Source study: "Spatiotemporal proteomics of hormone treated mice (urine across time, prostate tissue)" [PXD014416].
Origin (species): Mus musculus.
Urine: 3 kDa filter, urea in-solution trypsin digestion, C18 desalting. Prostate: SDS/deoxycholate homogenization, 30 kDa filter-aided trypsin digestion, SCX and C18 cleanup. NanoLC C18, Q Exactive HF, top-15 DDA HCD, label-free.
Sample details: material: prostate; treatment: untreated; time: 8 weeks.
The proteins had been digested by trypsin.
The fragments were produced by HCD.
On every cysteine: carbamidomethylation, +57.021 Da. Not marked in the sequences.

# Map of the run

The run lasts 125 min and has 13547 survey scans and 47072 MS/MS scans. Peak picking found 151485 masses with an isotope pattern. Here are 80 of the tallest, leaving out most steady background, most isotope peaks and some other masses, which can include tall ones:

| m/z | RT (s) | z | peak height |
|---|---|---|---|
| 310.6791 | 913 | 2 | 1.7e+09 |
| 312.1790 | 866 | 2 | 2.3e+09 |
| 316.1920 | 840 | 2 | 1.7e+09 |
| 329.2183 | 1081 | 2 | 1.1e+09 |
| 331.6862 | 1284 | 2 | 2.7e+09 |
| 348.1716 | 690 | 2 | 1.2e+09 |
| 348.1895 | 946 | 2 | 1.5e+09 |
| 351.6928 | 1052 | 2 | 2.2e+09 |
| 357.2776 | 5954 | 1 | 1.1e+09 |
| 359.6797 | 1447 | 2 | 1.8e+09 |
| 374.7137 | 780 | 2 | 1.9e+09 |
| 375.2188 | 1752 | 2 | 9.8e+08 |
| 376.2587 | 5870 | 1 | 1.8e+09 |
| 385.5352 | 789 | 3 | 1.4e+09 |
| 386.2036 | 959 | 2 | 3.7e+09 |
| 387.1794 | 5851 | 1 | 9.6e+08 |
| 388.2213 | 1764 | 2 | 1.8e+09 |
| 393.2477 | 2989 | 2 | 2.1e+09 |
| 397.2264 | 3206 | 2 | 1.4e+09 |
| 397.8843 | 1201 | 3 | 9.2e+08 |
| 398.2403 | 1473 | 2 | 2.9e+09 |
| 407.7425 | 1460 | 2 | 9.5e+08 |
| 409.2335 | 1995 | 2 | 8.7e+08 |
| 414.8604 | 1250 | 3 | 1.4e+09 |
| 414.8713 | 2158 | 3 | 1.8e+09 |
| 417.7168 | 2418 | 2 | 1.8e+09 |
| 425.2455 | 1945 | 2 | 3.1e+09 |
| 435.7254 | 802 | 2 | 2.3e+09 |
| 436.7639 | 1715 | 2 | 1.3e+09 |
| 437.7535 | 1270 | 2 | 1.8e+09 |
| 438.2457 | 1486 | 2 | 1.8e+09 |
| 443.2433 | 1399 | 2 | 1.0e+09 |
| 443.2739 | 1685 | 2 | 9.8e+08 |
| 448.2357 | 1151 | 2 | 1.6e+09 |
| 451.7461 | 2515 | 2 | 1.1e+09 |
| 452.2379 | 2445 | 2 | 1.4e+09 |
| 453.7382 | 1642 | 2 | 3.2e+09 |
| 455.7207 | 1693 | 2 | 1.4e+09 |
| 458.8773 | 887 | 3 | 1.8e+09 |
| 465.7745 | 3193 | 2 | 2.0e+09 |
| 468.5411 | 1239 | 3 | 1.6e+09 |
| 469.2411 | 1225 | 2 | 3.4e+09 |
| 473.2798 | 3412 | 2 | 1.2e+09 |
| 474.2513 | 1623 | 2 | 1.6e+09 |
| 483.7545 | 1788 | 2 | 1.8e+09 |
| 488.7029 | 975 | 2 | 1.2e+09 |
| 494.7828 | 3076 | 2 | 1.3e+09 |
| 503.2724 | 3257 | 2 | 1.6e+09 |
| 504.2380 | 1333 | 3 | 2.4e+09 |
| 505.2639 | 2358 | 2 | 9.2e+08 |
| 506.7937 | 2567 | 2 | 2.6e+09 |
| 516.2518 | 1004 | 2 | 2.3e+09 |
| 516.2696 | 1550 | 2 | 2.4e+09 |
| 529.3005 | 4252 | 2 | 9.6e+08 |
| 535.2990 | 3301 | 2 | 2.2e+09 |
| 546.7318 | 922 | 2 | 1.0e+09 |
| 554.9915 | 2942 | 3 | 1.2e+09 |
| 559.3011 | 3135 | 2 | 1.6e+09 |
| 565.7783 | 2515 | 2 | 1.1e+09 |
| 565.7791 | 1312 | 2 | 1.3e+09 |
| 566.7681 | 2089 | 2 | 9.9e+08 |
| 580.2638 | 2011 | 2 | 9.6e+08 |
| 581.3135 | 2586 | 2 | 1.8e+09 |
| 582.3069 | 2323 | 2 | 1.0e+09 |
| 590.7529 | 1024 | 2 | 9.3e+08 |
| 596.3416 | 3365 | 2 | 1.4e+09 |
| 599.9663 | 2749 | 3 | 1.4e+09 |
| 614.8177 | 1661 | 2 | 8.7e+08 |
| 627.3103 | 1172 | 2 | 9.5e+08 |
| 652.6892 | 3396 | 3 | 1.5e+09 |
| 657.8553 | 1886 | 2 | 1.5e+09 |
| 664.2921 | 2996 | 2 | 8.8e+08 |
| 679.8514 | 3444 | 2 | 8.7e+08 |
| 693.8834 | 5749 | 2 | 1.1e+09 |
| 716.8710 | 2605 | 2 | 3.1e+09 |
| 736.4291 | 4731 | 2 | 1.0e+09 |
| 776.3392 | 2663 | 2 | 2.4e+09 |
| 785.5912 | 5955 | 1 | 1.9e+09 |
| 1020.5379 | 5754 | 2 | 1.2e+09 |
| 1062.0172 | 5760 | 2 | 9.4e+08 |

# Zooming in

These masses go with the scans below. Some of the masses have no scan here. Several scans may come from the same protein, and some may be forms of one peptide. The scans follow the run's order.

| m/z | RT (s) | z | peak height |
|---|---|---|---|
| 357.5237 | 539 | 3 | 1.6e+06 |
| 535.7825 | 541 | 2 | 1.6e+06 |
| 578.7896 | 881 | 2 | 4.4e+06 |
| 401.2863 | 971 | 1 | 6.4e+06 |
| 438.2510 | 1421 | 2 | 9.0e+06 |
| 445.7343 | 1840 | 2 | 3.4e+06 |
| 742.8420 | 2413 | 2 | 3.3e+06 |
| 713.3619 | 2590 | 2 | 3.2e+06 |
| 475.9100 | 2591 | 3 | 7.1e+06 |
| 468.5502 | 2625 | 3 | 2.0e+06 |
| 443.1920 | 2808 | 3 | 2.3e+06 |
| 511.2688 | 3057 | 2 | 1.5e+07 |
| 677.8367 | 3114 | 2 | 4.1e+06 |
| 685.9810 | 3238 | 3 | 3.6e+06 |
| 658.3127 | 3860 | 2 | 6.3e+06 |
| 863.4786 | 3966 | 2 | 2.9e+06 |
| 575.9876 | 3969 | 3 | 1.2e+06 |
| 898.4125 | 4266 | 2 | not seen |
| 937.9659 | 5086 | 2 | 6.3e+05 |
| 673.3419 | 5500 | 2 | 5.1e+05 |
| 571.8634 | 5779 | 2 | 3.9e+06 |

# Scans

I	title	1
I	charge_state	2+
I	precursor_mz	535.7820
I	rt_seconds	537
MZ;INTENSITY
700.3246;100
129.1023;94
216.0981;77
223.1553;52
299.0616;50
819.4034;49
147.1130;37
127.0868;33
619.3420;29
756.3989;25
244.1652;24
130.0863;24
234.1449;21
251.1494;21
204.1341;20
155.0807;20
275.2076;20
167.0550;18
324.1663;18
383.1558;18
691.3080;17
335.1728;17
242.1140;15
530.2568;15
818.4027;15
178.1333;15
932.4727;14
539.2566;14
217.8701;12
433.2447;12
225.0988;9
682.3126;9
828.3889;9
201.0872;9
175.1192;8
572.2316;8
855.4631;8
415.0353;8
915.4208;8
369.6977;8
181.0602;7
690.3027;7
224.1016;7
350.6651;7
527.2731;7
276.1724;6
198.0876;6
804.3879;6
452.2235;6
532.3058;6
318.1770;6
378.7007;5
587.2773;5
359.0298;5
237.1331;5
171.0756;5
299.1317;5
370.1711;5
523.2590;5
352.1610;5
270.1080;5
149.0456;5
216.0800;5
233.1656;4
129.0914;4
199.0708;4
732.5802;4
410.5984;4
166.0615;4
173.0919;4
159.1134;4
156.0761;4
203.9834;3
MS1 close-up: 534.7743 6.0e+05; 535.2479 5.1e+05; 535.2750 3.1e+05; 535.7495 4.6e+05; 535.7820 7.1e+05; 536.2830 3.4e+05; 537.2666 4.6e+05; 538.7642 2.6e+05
Fragment matches: y1 +K at 147.1130 | y2 +S at 234.1449 | y4 +AQ at 433.2447 | y5 +V at 532.3058 | y6 +S at 619.3420 | y7 +H at 756.3989 | y7++ at 378.7007 | y8 +V at 855.4631 | b2 +SQ at 216.0981 | b4 +VH at 452.2235 | b5 +S at 539.2566 | y1-H2O at 129.1023 | y1-NH3 at 130.0863 | y7-H2O++ at 369.6977 | b2-H2O at 198.0876 | b2-NH3 at 199.0708 | b8-H2O at 819.4034 | parent-NH3++ at 527.2731 | int. VHS at 324.1663
Top candidate: SQVHSVAQSK
Match confidence: almost certain, 99%
Source protein: Collagen alpha-5(VI) chain (Col6a5, A6H584)

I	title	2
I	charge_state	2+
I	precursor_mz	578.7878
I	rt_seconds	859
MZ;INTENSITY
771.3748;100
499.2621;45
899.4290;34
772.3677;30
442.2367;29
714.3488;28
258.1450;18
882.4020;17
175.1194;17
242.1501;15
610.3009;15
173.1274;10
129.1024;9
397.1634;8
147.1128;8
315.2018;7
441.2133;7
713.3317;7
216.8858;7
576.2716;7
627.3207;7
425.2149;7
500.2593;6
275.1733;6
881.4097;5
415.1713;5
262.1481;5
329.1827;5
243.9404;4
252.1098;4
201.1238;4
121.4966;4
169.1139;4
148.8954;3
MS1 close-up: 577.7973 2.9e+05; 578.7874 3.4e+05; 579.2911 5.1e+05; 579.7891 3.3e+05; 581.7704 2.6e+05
Fragment matches: y1 +R at 175.1194 | y4 +PP[Oxidation]G at 442.2367 | y5 +G at 499.2621 | y6 +Q at 627.3207 | y7 +S at 714.3488 | y8 +G at 771.3748 | y9 +Q at 899.4290 | b3 +SGL at 258.1450 | y6-NH3 at 610.3009 | y9-NH3 at 882.4020 | y9-H2O++ at 441.2133 | b5-H2O at 425.2149 | int. LQ at 242.1501
Top candidate: SGLQGSQGPP[Oxidation]GR
Match confidence: more likely than not, 70%
Source protein: Collagen alpha-5(VI) chain (Col6a5, A6H584), if the peptide is right

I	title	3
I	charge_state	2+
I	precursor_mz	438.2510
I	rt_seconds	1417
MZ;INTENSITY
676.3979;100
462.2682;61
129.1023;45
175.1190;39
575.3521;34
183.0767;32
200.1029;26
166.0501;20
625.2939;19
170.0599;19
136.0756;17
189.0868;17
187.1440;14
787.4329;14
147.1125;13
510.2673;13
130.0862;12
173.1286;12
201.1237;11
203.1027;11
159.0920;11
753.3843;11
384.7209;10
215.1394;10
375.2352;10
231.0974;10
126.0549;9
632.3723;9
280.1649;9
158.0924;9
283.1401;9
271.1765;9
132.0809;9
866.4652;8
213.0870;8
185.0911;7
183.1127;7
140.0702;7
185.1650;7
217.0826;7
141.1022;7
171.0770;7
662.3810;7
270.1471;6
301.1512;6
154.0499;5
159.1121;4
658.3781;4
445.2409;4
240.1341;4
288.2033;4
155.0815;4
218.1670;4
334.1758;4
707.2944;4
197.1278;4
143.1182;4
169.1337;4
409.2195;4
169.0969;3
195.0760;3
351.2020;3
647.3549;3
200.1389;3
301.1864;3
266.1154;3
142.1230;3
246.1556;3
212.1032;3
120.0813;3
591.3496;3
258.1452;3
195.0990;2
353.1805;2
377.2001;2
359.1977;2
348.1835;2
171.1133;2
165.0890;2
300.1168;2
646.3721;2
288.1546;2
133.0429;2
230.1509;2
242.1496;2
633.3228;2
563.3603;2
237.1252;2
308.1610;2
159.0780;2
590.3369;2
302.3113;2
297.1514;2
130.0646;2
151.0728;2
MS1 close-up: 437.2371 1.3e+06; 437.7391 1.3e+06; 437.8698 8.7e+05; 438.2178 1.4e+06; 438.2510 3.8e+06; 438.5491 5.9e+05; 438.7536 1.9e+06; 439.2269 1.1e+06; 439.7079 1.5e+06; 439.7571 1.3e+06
Fragment matches: y1 +R at 175.1190 | y2 +L at 288.2033 | y3 +S at 375.2352 | y4 +S at 462.2682 | y5 +I at 575.3521 | y6 +T at 676.3979 | b2 +AQ at 200.1029 | b3 +T at 301.1512 | y1-NH3 at 158.0924 | y2-NH3 at 271.1765 | y4-NH3 at 445.2409 | y7-NH3 at 787.4329 | b2-NH3 at 183.0767 | b3-H2O at 283.1401 | int. IS-CO at 173.1286 | int. IS-H2O at 183.1127 | int. TI-CO at 187.1440 | int. TI-H2O at 197.1278 | int. IS at 201.1237 | int. TI at 215.1394 | int. ISS-H2O at 270.1471 | int. ISS at 288.1546
Top candidate: AQTISSLR
Match confidence: almost certain, 99%
Source protein: Collagen alpha-5(VI) chain (Col6a5, A6H584)

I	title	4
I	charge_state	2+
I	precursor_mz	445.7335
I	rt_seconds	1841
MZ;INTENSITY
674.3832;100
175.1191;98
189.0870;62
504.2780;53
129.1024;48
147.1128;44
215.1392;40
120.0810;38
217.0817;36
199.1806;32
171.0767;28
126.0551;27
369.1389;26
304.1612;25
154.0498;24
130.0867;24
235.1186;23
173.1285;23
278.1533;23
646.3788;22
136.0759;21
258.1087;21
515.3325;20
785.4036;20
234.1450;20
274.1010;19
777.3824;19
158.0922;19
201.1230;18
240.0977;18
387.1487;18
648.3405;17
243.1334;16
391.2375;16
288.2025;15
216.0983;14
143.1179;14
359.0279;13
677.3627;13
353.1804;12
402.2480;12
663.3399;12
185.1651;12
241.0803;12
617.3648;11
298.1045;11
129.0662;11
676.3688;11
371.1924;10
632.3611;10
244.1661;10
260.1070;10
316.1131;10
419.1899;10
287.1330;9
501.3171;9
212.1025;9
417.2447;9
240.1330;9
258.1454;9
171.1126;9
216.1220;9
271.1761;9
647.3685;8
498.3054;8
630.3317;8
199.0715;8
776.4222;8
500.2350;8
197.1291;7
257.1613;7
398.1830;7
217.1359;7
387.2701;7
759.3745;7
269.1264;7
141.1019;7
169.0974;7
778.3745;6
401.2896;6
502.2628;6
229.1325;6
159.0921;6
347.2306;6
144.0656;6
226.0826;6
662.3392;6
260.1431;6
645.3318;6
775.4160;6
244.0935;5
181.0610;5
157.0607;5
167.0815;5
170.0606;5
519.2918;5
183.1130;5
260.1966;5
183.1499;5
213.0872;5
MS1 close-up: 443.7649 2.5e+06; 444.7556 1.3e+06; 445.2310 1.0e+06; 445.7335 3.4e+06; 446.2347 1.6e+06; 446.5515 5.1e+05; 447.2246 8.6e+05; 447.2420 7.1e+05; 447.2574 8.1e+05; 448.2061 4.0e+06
Fragment matches: y1 +R at 175.1191 | y2 +E at 304.1612 | y3 +L at 417.2447 | y4 +S at 504.2780 | y5 +L at 617.3648 | y6 +G at 674.3832 | b2 +SE at 217.0817 | b3 +G at 274.1010 | y1-NH3 at 158.0922 | y2-NH3 at 287.1330 | b2-H2O at 199.0715 | a2 at 189.0870 | int. GLS-H2O at 240.1330 | int. GLS at 258.1454
Top candidate: SEGLSLER
Match confidence: highly likely, 95%
Source protein: Hepatoma-derived growth factor-related protein 2 (Hdgfl2, Q3UMU9)
Likely co-fragmented peptide: LEEQLMK, charge 2, m/z 445.74; its peaks: y1 at 147.1128 | b2 at 243.1334 | y2 at 278.1533 | y3 at 391.2375 | b4 at 500.2350 | y4 at 519.2918 | y5 at 648.3405 | y6 at 777.3824

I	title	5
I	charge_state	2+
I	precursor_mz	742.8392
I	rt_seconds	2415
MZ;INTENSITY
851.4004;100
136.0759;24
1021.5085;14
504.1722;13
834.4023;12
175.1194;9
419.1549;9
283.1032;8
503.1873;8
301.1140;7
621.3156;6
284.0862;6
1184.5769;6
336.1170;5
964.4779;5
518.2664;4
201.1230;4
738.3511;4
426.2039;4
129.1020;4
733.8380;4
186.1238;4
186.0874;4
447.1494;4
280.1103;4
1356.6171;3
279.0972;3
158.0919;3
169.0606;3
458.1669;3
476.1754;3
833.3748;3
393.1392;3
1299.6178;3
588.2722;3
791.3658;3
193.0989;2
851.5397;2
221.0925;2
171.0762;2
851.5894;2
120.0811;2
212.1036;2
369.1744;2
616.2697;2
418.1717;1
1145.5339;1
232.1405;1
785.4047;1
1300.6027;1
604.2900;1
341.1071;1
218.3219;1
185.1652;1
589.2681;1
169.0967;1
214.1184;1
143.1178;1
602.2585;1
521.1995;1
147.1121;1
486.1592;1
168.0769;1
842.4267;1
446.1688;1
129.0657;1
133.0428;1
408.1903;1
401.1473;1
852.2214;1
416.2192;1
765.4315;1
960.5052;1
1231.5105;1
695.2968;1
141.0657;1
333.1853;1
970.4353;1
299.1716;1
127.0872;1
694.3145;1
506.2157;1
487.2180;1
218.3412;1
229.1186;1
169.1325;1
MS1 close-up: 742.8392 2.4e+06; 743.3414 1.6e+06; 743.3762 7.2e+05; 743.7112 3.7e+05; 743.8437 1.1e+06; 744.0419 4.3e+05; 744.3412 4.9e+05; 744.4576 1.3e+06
Fragment matches: y1 +R at 175.1194 | y2 +G at 232.1405 | y3 +T at 333.1853 | y5 +GQ at 518.2664 | y7 +GY at 738.3511 | y8 +P[Oxidation] at 851.4004 | y8++ at 426.2039 | y9 +I at 964.4779 | y10 +G at 1021.5085 | y11 +Y at 1184.5769 | y13 +GD at 1356.6171 | b2 +QG at 186.0874 | b3 +D at 301.1140 | b5 +YG at 521.1995 | b2-H2O at 168.0769 | b2-NH3 at 169.0606 | b3-H2O at 283.1032 | b3-NH3 at 284.0862 | b4-H2O at 446.1688 | b4-NH3 at 447.1494 | b5-H2O at 503.1873 | b5-NH3 at 504.1722 | b6-H2O at 616.2697 | a2 at 158.0919 | parent-H2O++ at 733.8380 | int. P[Oxidation]G at 171.0762 | int. YG-CO at 193.0989 | int. YG at 221.0925 | int. DY at 279.0972 | int. GDY at 336.1170 | int. GDYG at 393.1392 | Y immonium at 136.0759
Top candidate: QGDYGIP[Oxidation]GYGQTGR
Match confidence: highly likely, 90%
Source protein: Collagen alpha-5(VI) chain (Col6a5, A6H584)

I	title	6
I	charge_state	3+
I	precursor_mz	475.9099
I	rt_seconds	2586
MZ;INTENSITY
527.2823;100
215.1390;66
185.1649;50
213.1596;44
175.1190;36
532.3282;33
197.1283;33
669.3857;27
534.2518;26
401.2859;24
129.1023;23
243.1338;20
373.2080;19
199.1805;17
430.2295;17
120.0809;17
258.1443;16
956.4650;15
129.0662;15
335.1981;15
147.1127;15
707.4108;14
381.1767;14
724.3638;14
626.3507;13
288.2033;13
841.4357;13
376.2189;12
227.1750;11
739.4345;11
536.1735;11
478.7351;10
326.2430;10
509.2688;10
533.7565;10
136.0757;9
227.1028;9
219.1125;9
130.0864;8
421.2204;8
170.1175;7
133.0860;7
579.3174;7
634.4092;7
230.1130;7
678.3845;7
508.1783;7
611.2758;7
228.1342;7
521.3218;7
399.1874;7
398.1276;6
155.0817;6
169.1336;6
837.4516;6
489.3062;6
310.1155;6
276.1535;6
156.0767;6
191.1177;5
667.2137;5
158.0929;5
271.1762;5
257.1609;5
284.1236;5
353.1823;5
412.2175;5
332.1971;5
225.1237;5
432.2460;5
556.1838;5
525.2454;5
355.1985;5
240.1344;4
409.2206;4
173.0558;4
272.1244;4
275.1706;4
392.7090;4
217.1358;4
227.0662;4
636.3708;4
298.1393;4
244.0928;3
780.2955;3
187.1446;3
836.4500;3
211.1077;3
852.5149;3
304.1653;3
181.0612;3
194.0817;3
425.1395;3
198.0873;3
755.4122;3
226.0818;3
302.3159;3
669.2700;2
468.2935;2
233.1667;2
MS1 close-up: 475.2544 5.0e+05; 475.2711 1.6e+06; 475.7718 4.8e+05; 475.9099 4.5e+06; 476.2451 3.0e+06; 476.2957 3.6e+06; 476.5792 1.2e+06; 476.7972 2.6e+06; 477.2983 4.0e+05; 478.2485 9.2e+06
Fragment matches: y1 +R at 175.1190 | y2 +I at 288.2033 | y3 +I at 401.2859 | y4 +M at 532.3282 | y5 +H at 669.3857 | y5++ at 335.1981 | y6++ +D at 392.7090 | y7 +G at 841.4357 | y7++ at 421.2204 | y8 +D at 956.4650 | y8++ at 478.7351 | b2 +EI at 243.1338 | y1-NH3 at 158.0929 | y2-NH3 at 271.1762 | y7-H2O++ at 412.2175 | y9-H2O++ at 533.7565 | y9-NH3++ at 534.2518 | b2-H2O at 225.1237 | a2 at 215.1390 | int. GDH at 310.1155 | int. DGDH at 425.1395
Top candidate: EIVQDGDHMIIR
Match confidence: almost certain, 99%
Source protein: Retinol-binding protein 1 (Rbp1, Q00915)
Likely co-fragmented peptide: VLLVPGPEK, charge 2, m/z 476.29; its peaks: y1 at 147.1127 | b2 at 213.1596 | y2 at 276.1535 | b3 at 326.2430 | y3 at 373.2080 | y4 at 430.2295 | y5 at 527.2823 | y6 at 626.3507 | y7 at 739.4345 | y8 at 852.5149

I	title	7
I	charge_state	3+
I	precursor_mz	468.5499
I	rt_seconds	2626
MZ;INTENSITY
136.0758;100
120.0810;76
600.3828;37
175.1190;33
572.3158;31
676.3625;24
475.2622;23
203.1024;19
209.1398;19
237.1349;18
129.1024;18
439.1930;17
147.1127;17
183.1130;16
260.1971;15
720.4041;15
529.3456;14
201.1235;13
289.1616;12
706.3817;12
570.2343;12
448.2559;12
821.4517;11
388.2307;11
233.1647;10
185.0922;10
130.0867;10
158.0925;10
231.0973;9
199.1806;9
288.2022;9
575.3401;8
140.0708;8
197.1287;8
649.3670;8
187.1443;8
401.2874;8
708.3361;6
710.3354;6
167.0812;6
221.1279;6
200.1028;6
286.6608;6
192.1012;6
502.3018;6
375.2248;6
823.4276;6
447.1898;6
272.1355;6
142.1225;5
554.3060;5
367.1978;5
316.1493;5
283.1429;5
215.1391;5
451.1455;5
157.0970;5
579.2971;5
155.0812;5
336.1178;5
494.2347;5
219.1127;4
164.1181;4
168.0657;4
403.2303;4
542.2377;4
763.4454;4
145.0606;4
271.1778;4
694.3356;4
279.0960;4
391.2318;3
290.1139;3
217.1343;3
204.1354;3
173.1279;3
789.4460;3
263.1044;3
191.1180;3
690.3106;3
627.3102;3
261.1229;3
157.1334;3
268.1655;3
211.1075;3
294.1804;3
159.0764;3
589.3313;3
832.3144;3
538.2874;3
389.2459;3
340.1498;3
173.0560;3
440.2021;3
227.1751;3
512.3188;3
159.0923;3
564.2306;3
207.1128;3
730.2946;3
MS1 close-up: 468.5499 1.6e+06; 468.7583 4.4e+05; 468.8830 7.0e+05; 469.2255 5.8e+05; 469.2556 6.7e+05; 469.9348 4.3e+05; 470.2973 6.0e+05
Fragment matches: y1 +R at 175.1190 | y3 +GG at 289.1616 | y4 +V at 388.2307 | y5 +S at 475.2622 | y6 +P at 572.3158 | y6++ at 286.6608 | b2 +HV at 237.1349 | b4 +SD at 439.1930 | b5 +M at 570.2343 | y1-NH3 at 158.0925 | y3-NH3 at 272.1355 | y6-H2O at 554.3060 | a2 at 209.1398 | a5 at 542.2377 | int. FDPS at 447.1898 | F immonium at 120.0810
Top candidate: HVSDMFDPSVGGR
Match confidence: almost certain, 99%
Source protein: Collagen alpha-5(VI) chain (Col6a5, A6H584)
Likely co-fragmented peptide: DGYAQILR, charge 2, m/z 468.25; its peaks: b2 at 173.0560 | y2 at 288.2022 | b3 at 336.1178 | y3 at 401.2874 | y4 at 529.3456 | y5 at 600.3828 | y6 at 763.4454

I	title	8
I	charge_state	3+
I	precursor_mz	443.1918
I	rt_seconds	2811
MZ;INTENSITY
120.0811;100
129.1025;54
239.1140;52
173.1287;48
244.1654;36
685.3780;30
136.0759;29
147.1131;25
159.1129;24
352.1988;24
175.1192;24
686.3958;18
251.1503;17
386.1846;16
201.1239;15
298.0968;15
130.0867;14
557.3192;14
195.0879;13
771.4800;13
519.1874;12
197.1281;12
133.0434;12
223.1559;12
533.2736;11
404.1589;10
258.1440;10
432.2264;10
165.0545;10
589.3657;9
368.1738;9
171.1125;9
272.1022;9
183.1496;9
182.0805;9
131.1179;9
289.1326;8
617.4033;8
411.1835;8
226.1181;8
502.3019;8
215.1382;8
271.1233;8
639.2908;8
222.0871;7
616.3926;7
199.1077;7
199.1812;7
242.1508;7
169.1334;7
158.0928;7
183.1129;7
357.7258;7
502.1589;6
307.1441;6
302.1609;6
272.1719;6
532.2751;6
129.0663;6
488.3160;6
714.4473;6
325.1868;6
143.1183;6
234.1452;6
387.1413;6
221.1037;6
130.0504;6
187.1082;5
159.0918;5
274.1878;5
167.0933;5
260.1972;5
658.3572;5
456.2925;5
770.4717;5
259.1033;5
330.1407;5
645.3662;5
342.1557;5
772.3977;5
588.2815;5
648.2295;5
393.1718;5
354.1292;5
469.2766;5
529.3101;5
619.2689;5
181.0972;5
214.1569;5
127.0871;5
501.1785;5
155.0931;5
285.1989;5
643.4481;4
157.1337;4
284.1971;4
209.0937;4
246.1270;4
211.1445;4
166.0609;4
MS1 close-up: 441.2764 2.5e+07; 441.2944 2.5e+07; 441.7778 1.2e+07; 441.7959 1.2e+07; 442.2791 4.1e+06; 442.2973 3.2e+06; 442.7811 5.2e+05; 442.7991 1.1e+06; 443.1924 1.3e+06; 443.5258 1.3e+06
Fragment matches: none made
Top candidate: unknown

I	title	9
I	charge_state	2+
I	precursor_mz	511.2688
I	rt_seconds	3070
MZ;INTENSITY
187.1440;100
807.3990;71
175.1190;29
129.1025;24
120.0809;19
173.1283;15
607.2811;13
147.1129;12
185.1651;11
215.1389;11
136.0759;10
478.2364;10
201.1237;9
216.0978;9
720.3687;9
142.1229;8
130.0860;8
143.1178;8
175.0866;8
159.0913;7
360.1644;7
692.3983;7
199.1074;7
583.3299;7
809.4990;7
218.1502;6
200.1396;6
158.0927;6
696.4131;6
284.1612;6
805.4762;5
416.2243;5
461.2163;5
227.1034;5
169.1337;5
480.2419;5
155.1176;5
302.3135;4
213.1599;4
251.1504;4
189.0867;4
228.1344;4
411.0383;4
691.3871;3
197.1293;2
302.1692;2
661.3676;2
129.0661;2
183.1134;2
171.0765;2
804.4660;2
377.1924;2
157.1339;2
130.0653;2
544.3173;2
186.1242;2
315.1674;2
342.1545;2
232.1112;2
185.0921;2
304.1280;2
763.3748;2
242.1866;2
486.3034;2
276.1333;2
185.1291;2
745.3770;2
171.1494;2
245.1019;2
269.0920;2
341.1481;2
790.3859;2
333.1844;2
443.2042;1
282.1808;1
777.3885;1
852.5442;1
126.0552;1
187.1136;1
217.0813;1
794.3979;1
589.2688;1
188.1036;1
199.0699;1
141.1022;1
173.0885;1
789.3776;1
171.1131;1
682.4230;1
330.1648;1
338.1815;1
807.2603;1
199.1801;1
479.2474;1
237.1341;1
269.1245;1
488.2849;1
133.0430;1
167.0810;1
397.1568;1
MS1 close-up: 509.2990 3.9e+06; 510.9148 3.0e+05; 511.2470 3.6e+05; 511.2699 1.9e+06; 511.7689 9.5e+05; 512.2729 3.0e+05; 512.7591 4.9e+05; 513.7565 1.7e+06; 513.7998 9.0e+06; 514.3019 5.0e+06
Fragment matches: none made
Top candidate: unidentified

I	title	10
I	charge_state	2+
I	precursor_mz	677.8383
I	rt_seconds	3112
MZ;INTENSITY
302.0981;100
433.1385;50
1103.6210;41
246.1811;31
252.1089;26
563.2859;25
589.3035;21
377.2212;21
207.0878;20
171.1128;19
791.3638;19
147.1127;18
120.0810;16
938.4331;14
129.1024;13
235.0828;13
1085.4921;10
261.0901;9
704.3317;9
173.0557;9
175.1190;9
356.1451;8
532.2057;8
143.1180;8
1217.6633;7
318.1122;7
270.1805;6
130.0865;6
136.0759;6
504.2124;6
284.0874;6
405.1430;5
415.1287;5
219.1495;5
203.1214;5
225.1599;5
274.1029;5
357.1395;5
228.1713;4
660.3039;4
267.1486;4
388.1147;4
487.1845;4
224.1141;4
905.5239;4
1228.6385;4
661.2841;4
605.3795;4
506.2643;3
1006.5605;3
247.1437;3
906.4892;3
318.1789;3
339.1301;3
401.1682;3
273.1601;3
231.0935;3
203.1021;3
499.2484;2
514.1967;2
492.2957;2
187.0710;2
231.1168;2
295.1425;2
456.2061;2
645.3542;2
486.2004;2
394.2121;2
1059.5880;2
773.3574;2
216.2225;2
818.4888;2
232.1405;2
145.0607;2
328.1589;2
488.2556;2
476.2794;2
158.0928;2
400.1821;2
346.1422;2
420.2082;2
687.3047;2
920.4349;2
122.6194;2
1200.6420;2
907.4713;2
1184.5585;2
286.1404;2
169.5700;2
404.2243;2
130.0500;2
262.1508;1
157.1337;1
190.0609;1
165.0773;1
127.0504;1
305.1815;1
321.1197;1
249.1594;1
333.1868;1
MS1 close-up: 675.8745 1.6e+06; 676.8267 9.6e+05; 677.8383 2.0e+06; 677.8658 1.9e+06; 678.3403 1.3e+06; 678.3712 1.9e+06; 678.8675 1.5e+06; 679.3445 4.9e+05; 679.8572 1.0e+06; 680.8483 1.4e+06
Fragment matches: y1 +R at 175.1190 | y2 +S at 262.1508 | y3 +A at 333.1868 | y4 +A at 404.2243 | y6 +GQ at 589.3035 | y7 +N[Deamidated] at 704.3317 | y8 +S at 791.3638 | y9 +F at 938.4331 | y10 +F at 1085.4921 | y11 +V at 1184.5585 | b2 +VA at 171.1128 | b3 +V at 270.1805 | y1-NH3 at 158.0928 | y7-NH3 at 687.3047 | y8-H2O at 773.3574 | a2 at 143.1180 | F immonium at 120.0810
Top candidate: VAVFFSN[Deamidated]GQAASR
Match confidence: almost certain, 99%
Source protein: Collagen alpha-5(VI) chain (Col6a5, A6H584)

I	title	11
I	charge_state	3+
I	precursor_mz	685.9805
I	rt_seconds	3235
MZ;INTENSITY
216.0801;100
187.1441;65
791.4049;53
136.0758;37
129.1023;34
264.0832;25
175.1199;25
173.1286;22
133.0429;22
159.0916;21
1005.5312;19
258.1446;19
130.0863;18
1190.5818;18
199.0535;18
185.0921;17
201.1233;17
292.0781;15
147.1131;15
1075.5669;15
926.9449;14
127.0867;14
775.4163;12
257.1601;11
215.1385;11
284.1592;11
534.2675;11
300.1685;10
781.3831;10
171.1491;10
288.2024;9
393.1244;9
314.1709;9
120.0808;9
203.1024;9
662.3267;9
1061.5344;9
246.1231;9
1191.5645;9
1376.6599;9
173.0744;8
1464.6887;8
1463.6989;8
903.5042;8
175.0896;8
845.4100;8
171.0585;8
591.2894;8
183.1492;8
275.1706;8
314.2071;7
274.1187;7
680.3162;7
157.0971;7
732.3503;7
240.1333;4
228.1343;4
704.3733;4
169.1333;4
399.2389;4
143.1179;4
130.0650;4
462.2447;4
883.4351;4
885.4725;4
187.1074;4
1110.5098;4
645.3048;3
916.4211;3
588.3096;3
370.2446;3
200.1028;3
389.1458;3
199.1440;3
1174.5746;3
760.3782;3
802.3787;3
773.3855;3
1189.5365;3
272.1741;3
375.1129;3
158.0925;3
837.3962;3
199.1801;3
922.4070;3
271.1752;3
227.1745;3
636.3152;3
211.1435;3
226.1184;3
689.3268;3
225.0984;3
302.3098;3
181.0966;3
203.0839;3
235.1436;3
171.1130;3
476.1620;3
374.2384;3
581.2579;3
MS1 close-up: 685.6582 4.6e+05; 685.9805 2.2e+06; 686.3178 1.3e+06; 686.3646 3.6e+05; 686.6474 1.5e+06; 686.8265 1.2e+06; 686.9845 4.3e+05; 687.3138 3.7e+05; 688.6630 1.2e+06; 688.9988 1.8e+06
Fragment matches: y1 +K at 147.1131 | y2 +Q at 275.1706 | y3 +V at 374.2384 | y4 +C at 534.2675 | y5 +Q at 662.3267 | y6 +L at 775.4163 | y7 +K at 903.5042 | y9 +GD at 1075.5669 | y10 +D at 1190.5818 | y11 +W at 1376.6599 | y12 +S at 1463.6989 | y12++ at 732.3503 | b2 +CM at 292.0781 | b3 +T at 393.1244 | y1-H2O at 129.1023 | y1-NH3 at 130.0863 | y2-H2O at 257.1601 | y2-NH3 at 258.1446 | y5-NH3 at 645.3048 | b3-H2O at 375.1129 | b4-H2O at 476.1620 | a1 at 133.0429 | a2 at 264.0832 | int. KLQ at 370.2446 | int. SWD at 389.1458 | W immonium at 159.0916
Top candidate: CMTTVSWDGDKLQCVQK
Match confidence: almost certain, 99%
Source protein: Retinol-binding protein 1 (Rbp1, Q00915)

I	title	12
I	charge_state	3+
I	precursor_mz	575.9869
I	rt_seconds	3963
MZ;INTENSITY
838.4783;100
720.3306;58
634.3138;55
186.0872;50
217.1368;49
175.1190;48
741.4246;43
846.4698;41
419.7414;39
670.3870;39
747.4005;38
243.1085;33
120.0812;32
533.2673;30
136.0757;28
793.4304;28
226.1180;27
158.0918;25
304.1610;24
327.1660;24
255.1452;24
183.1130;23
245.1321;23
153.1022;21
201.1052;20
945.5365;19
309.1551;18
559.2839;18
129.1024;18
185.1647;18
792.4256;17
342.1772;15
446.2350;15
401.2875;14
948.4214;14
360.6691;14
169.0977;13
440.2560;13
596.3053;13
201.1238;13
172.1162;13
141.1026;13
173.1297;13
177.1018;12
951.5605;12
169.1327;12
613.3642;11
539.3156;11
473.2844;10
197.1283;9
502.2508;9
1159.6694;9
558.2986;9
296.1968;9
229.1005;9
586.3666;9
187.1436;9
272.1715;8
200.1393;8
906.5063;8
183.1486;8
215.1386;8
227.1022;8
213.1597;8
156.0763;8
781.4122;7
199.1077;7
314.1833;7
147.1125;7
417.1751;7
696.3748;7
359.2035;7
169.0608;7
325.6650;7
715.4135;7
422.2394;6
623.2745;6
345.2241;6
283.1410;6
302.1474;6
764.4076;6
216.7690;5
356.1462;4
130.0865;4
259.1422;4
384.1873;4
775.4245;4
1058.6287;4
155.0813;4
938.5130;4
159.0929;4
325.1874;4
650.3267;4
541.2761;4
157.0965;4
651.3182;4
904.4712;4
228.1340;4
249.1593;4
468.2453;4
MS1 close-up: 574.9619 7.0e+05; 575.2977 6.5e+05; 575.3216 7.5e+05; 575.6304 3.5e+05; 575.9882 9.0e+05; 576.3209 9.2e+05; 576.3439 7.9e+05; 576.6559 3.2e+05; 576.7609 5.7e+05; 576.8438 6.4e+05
Fragment matches: y1 +R at 175.1190 | y2 +P at 272.1715 | y3 +S at 359.2035 | y4 +S at 446.2350 | y5 +S at 533.2673 | y6 +T at 634.3138 | y7 +I at 747.4005 | y8 +V at 846.4698 | y9 +V at 945.5365 | y10 +L at 1058.6287 | y11 +T at 1159.6694 | b2 +NA at 186.0872 | b3 +G at 243.1085 | b4 +V at 342.1772 | y2-NH3 at 255.1452 | b2-NH3 at 169.0608 | b7-H2O at 650.3267 | a2 at 158.0918 | a4 at 314.1833 | int. AGV at 228.1340 | int. PQT-H2O at 309.1551 | int. VPQ at 325.1874 | int. PQT at 327.1660 | a2 M+1 at 159.0929
Top candidate: NAGVPQTLVVITSSSPR
Match confidence: almost certain, 99%
Source protein: Collagen alpha-5(VI) chain (Col6a5, A6H584)
Likely co-fragmented peptide: VTLPAGPDILR, charge 2, m/z 576.34; its peaks: b2 at 201.1238 | y3 at 401.2875 | b6 at 539.3156 | y5 at 613.3642 | y6 at 670.3870 | y7 at 741.4246 | y8 at 838.4783 | y9 at 951.5605

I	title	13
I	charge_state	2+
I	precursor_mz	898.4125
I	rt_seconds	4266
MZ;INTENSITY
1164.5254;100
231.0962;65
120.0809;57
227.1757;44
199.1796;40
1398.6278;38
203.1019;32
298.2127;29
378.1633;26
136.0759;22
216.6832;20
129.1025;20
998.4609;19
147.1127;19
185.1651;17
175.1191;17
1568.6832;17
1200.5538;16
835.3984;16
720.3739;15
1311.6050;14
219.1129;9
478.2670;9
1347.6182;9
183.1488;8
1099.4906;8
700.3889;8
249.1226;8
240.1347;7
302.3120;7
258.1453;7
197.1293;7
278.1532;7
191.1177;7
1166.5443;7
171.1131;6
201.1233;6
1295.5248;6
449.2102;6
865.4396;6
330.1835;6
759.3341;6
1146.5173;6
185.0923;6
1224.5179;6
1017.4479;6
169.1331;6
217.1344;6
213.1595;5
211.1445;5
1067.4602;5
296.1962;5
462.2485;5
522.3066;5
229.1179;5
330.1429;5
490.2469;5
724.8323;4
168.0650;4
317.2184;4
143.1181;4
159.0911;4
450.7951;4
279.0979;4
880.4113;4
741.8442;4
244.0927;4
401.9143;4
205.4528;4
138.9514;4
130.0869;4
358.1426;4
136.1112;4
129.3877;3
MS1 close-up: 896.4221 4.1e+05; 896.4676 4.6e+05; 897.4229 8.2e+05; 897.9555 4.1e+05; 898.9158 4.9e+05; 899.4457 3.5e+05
Fragment matches: y1 +K at 147.1127 | y2 +M at 278.1532 | y4 +SI at 478.2670 | y6 +NQ at 720.3739 | y7 +D at 835.3984 | y8 +Y at 998.4609 | y9 +T at 1099.4906 | y10 +T at 1200.5538 | y11 +F at 1347.6182 | b2 +TE at 231.0962 | b3 +F at 378.1633 | b4 +A at 449.2102 | y1-H2O at 129.1025 | y1-NH3 at 130.0869 | a2 at 203.1019 | int. NQS at 330.1429 | F immonium at 120.0809 | Y immonium at 136.0759
Top candidate: TEFAFTTYDNQSIMK
Match confidence: almost certain, 99%
Source protein: Collagen alpha-5(VI) chain (Col6a5, A6H584)

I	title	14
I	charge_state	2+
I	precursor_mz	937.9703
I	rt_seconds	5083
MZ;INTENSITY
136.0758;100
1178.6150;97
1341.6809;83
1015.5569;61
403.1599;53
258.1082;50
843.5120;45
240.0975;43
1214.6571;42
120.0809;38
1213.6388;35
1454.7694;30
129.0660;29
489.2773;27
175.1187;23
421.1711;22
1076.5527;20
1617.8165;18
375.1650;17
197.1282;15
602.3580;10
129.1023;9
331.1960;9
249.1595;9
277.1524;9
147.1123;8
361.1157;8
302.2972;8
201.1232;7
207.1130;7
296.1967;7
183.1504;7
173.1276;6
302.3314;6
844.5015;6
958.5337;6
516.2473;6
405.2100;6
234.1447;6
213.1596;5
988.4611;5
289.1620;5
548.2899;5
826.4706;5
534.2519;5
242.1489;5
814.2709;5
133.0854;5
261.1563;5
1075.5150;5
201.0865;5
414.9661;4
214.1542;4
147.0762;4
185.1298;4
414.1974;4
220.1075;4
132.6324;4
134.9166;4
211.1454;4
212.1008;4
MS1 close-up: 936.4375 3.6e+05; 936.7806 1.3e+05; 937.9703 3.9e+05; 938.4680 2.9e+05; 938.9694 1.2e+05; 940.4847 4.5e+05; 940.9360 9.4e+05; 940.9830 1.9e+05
Fragment matches: y1 +R at 175.1187 | y2 +N at 289.1620 | y4 +SL at 489.2773 | y5 +L at 602.3580 | y7 +QL at 843.5120 | y8 +D at 958.5337 | y9 +G at 1015.5569 | y10 +Y at 1178.6150 | y11 +Y at 1341.6809 | y12 +L at 1454.7694 | y13 +Y at 1617.8165 | b2 +EQ at 258.1082 | b3 +Y at 421.1711 | b4 +L at 534.2519 | y7-NH3 at 826.4706 | b2-H2O at 240.0975 | b3-H2O at 403.1599 | b4-H2O at 516.2473 | int. LS-CO at 173.1276 | int. LS at 201.1232 | int. QL-CO at 214.1542 | int. QL at 242.1489 | int. YL-CO at 249.1595 | int. YL at 277.1524 | int. QYL at 405.2100 | int. GDQL at 414.1974 | Y immonium at 136.0758
Top candidate: EQYLYYGDQLLSLNR
Match confidence: almost certain, 99%
Source protein: Tryptase beta-2 (Tpsb2, P21845)

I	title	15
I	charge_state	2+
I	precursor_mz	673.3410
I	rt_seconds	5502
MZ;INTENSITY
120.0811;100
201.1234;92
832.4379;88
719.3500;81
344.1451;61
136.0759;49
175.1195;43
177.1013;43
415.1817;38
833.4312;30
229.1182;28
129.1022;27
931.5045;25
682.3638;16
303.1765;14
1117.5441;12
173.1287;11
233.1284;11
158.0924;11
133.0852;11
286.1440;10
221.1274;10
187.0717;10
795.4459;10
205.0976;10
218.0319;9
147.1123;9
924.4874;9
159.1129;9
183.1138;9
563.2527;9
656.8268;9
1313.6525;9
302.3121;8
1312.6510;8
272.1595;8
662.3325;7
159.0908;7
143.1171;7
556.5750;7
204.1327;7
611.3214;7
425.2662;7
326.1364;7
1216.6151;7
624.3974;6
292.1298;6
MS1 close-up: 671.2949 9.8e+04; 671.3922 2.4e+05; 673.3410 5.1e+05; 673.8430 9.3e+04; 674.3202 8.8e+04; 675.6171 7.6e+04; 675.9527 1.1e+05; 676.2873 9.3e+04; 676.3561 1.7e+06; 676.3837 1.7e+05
Fragment matches: y1 +R at 175.1195 | y3 +GA at 303.1765 | y5 +ME at 563.2527 | y6 +V at 662.3325 | y7 +G at 719.3500 | y8 +L at 832.4379 | y9 +V at 931.5045 | b2 +DL at 229.1182 | b3 +D at 344.1451 | b4 +A at 415.1817 | y1-NH3 at 158.0924 | b3-H2O at 326.1364 | a2 at 201.1234 | int. DA at 187.0717
Top candidate: DLDAVLGVMEGAR
Match confidence: almost certain, 99%
Source protein: 5'-3' exonuclease PLD4 (Pld4, Q8BG07)

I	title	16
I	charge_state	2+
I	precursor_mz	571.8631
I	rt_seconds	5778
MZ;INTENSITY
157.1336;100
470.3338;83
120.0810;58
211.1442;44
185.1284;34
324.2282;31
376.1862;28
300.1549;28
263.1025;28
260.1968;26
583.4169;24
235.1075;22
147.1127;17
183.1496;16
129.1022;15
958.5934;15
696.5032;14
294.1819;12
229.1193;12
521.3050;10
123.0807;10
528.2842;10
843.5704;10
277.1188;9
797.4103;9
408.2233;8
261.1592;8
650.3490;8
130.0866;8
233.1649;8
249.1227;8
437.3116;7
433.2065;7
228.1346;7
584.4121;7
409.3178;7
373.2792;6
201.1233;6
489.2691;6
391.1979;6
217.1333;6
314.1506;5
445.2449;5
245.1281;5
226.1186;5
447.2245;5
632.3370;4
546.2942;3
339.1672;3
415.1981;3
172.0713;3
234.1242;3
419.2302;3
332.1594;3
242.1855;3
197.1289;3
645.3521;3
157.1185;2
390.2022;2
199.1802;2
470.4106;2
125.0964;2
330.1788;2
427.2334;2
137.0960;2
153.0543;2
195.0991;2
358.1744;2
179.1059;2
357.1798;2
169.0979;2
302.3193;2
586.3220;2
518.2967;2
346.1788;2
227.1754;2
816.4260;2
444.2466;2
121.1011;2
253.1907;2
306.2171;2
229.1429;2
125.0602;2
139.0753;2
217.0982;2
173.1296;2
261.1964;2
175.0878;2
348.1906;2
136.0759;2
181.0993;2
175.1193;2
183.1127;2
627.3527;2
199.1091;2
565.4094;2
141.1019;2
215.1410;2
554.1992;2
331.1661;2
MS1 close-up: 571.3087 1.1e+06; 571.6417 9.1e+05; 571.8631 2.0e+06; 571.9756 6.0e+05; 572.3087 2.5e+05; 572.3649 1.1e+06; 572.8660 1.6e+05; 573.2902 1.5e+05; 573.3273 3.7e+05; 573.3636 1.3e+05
Fragment matches: y1 +K at 147.1127 | y2 +I at 260.1968 | y3 +L at 373.2792 | y4 +P at 470.3338 | y5 +L at 583.4169 | y6 +I at 696.5032 | y7 +F at 843.5704 | y8 +D at 958.5934 | b2 +AL at 185.1284 | b3 +D at 300.1549 | b4 +F at 447.2245 | y1-H2O at 129.1022 | y1-NH3 at 130.0866 | y2-H2O at 242.1855 | a2 at 157.1336 | a4 at 419.2302 | int. LP-CO at 183.1496 | int. IL-CO at 199.1802 | int. LD-CO at 201.1233 | int. LP at 211.1442 | int. IL at 227.1754 | int. LD at 229.1193 | int. FI-CO at 233.1649 | int. DF-CO at 235.1075 | int. FI at 261.1592 | int. DF at 263.1025 | int. ILP at 324.2282 | int. LDF at 376.1862 | int. ILPL at 437.3116 | int. LDFI at 489.2691 | F immonium at 120.0810
Top candidate: ALDFILPLIK
Match confidence: almost certain, 99%
Source protein: Collagen alpha-5(VI) chain (Col6a5, A6H584)

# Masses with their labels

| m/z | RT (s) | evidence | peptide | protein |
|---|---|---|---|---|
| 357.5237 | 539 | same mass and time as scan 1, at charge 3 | SQVHSVAQSK | Col6a5 |
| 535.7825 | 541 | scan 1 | SQVHSVAQSK | Col6a5 |
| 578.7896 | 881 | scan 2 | SGLQGSQGPP[Oxidation]GR (uncertain) | Col6a5, if the peptide is right |
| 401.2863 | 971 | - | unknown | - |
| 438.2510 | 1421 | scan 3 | AQTISSLR | Col6a5 |
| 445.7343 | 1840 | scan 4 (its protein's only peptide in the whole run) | SEGLSLER | Hdgfl2 (rests on one peptide) |
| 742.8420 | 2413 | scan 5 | QGDYGIP[Oxidation]GYGQTGR | Col6a5 |
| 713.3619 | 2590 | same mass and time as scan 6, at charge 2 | EIVQDGDHMIIR | Rbp1 |
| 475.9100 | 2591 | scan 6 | EIVQDGDHMIIR | Rbp1 |
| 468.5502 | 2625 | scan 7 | HVSDMFDPSVGGR | Col6a5 |
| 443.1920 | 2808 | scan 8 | unknown | - |
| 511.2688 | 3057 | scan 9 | unknown | - |
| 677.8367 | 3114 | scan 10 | VAVFFSN[Deamidated]GQAASR | Col6a5 |
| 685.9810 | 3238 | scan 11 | CMTTVSWDGDKLQCVQK | Rbp1 |
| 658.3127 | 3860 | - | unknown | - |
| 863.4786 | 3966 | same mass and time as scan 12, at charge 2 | NAGVPQTLVVITSSSPR | Col6a5 |
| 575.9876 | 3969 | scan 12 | NAGVPQTLVVITSSSPR | Col6a5 |
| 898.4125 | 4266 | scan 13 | TEFAFTTYDNQSIMK | Col6a5 |
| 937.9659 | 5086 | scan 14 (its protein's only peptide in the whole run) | EQYLYYGDQLLSLNR | Tpsb2 (rests on one peptide) |
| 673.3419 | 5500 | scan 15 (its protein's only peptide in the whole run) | DLDAVLGVMEGAR | Pld4 (rests on one peptide) |
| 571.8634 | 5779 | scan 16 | ALDFILPLIK | Col6a5 |

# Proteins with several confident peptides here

- Scans 1, 3, 5, 7, 10, 12, 13 and 16: 8 peptides of Collagen alpha-5(VI) chain (Col6a5, A6H584). These scans cover residues 315-322, 556-565, 1102-1111, 1122-1134, 1136-1152, 1682-1695, 1899-1911 and 2060-2074 of its 2640 residues. Scan 2 may belong here too.
- Scans 6 and 11: 2 peptides of Retinol-binding protein 1 (Rbp1, Q00915). These scans cover residues 42-53 and 83-99 of its 135 residues.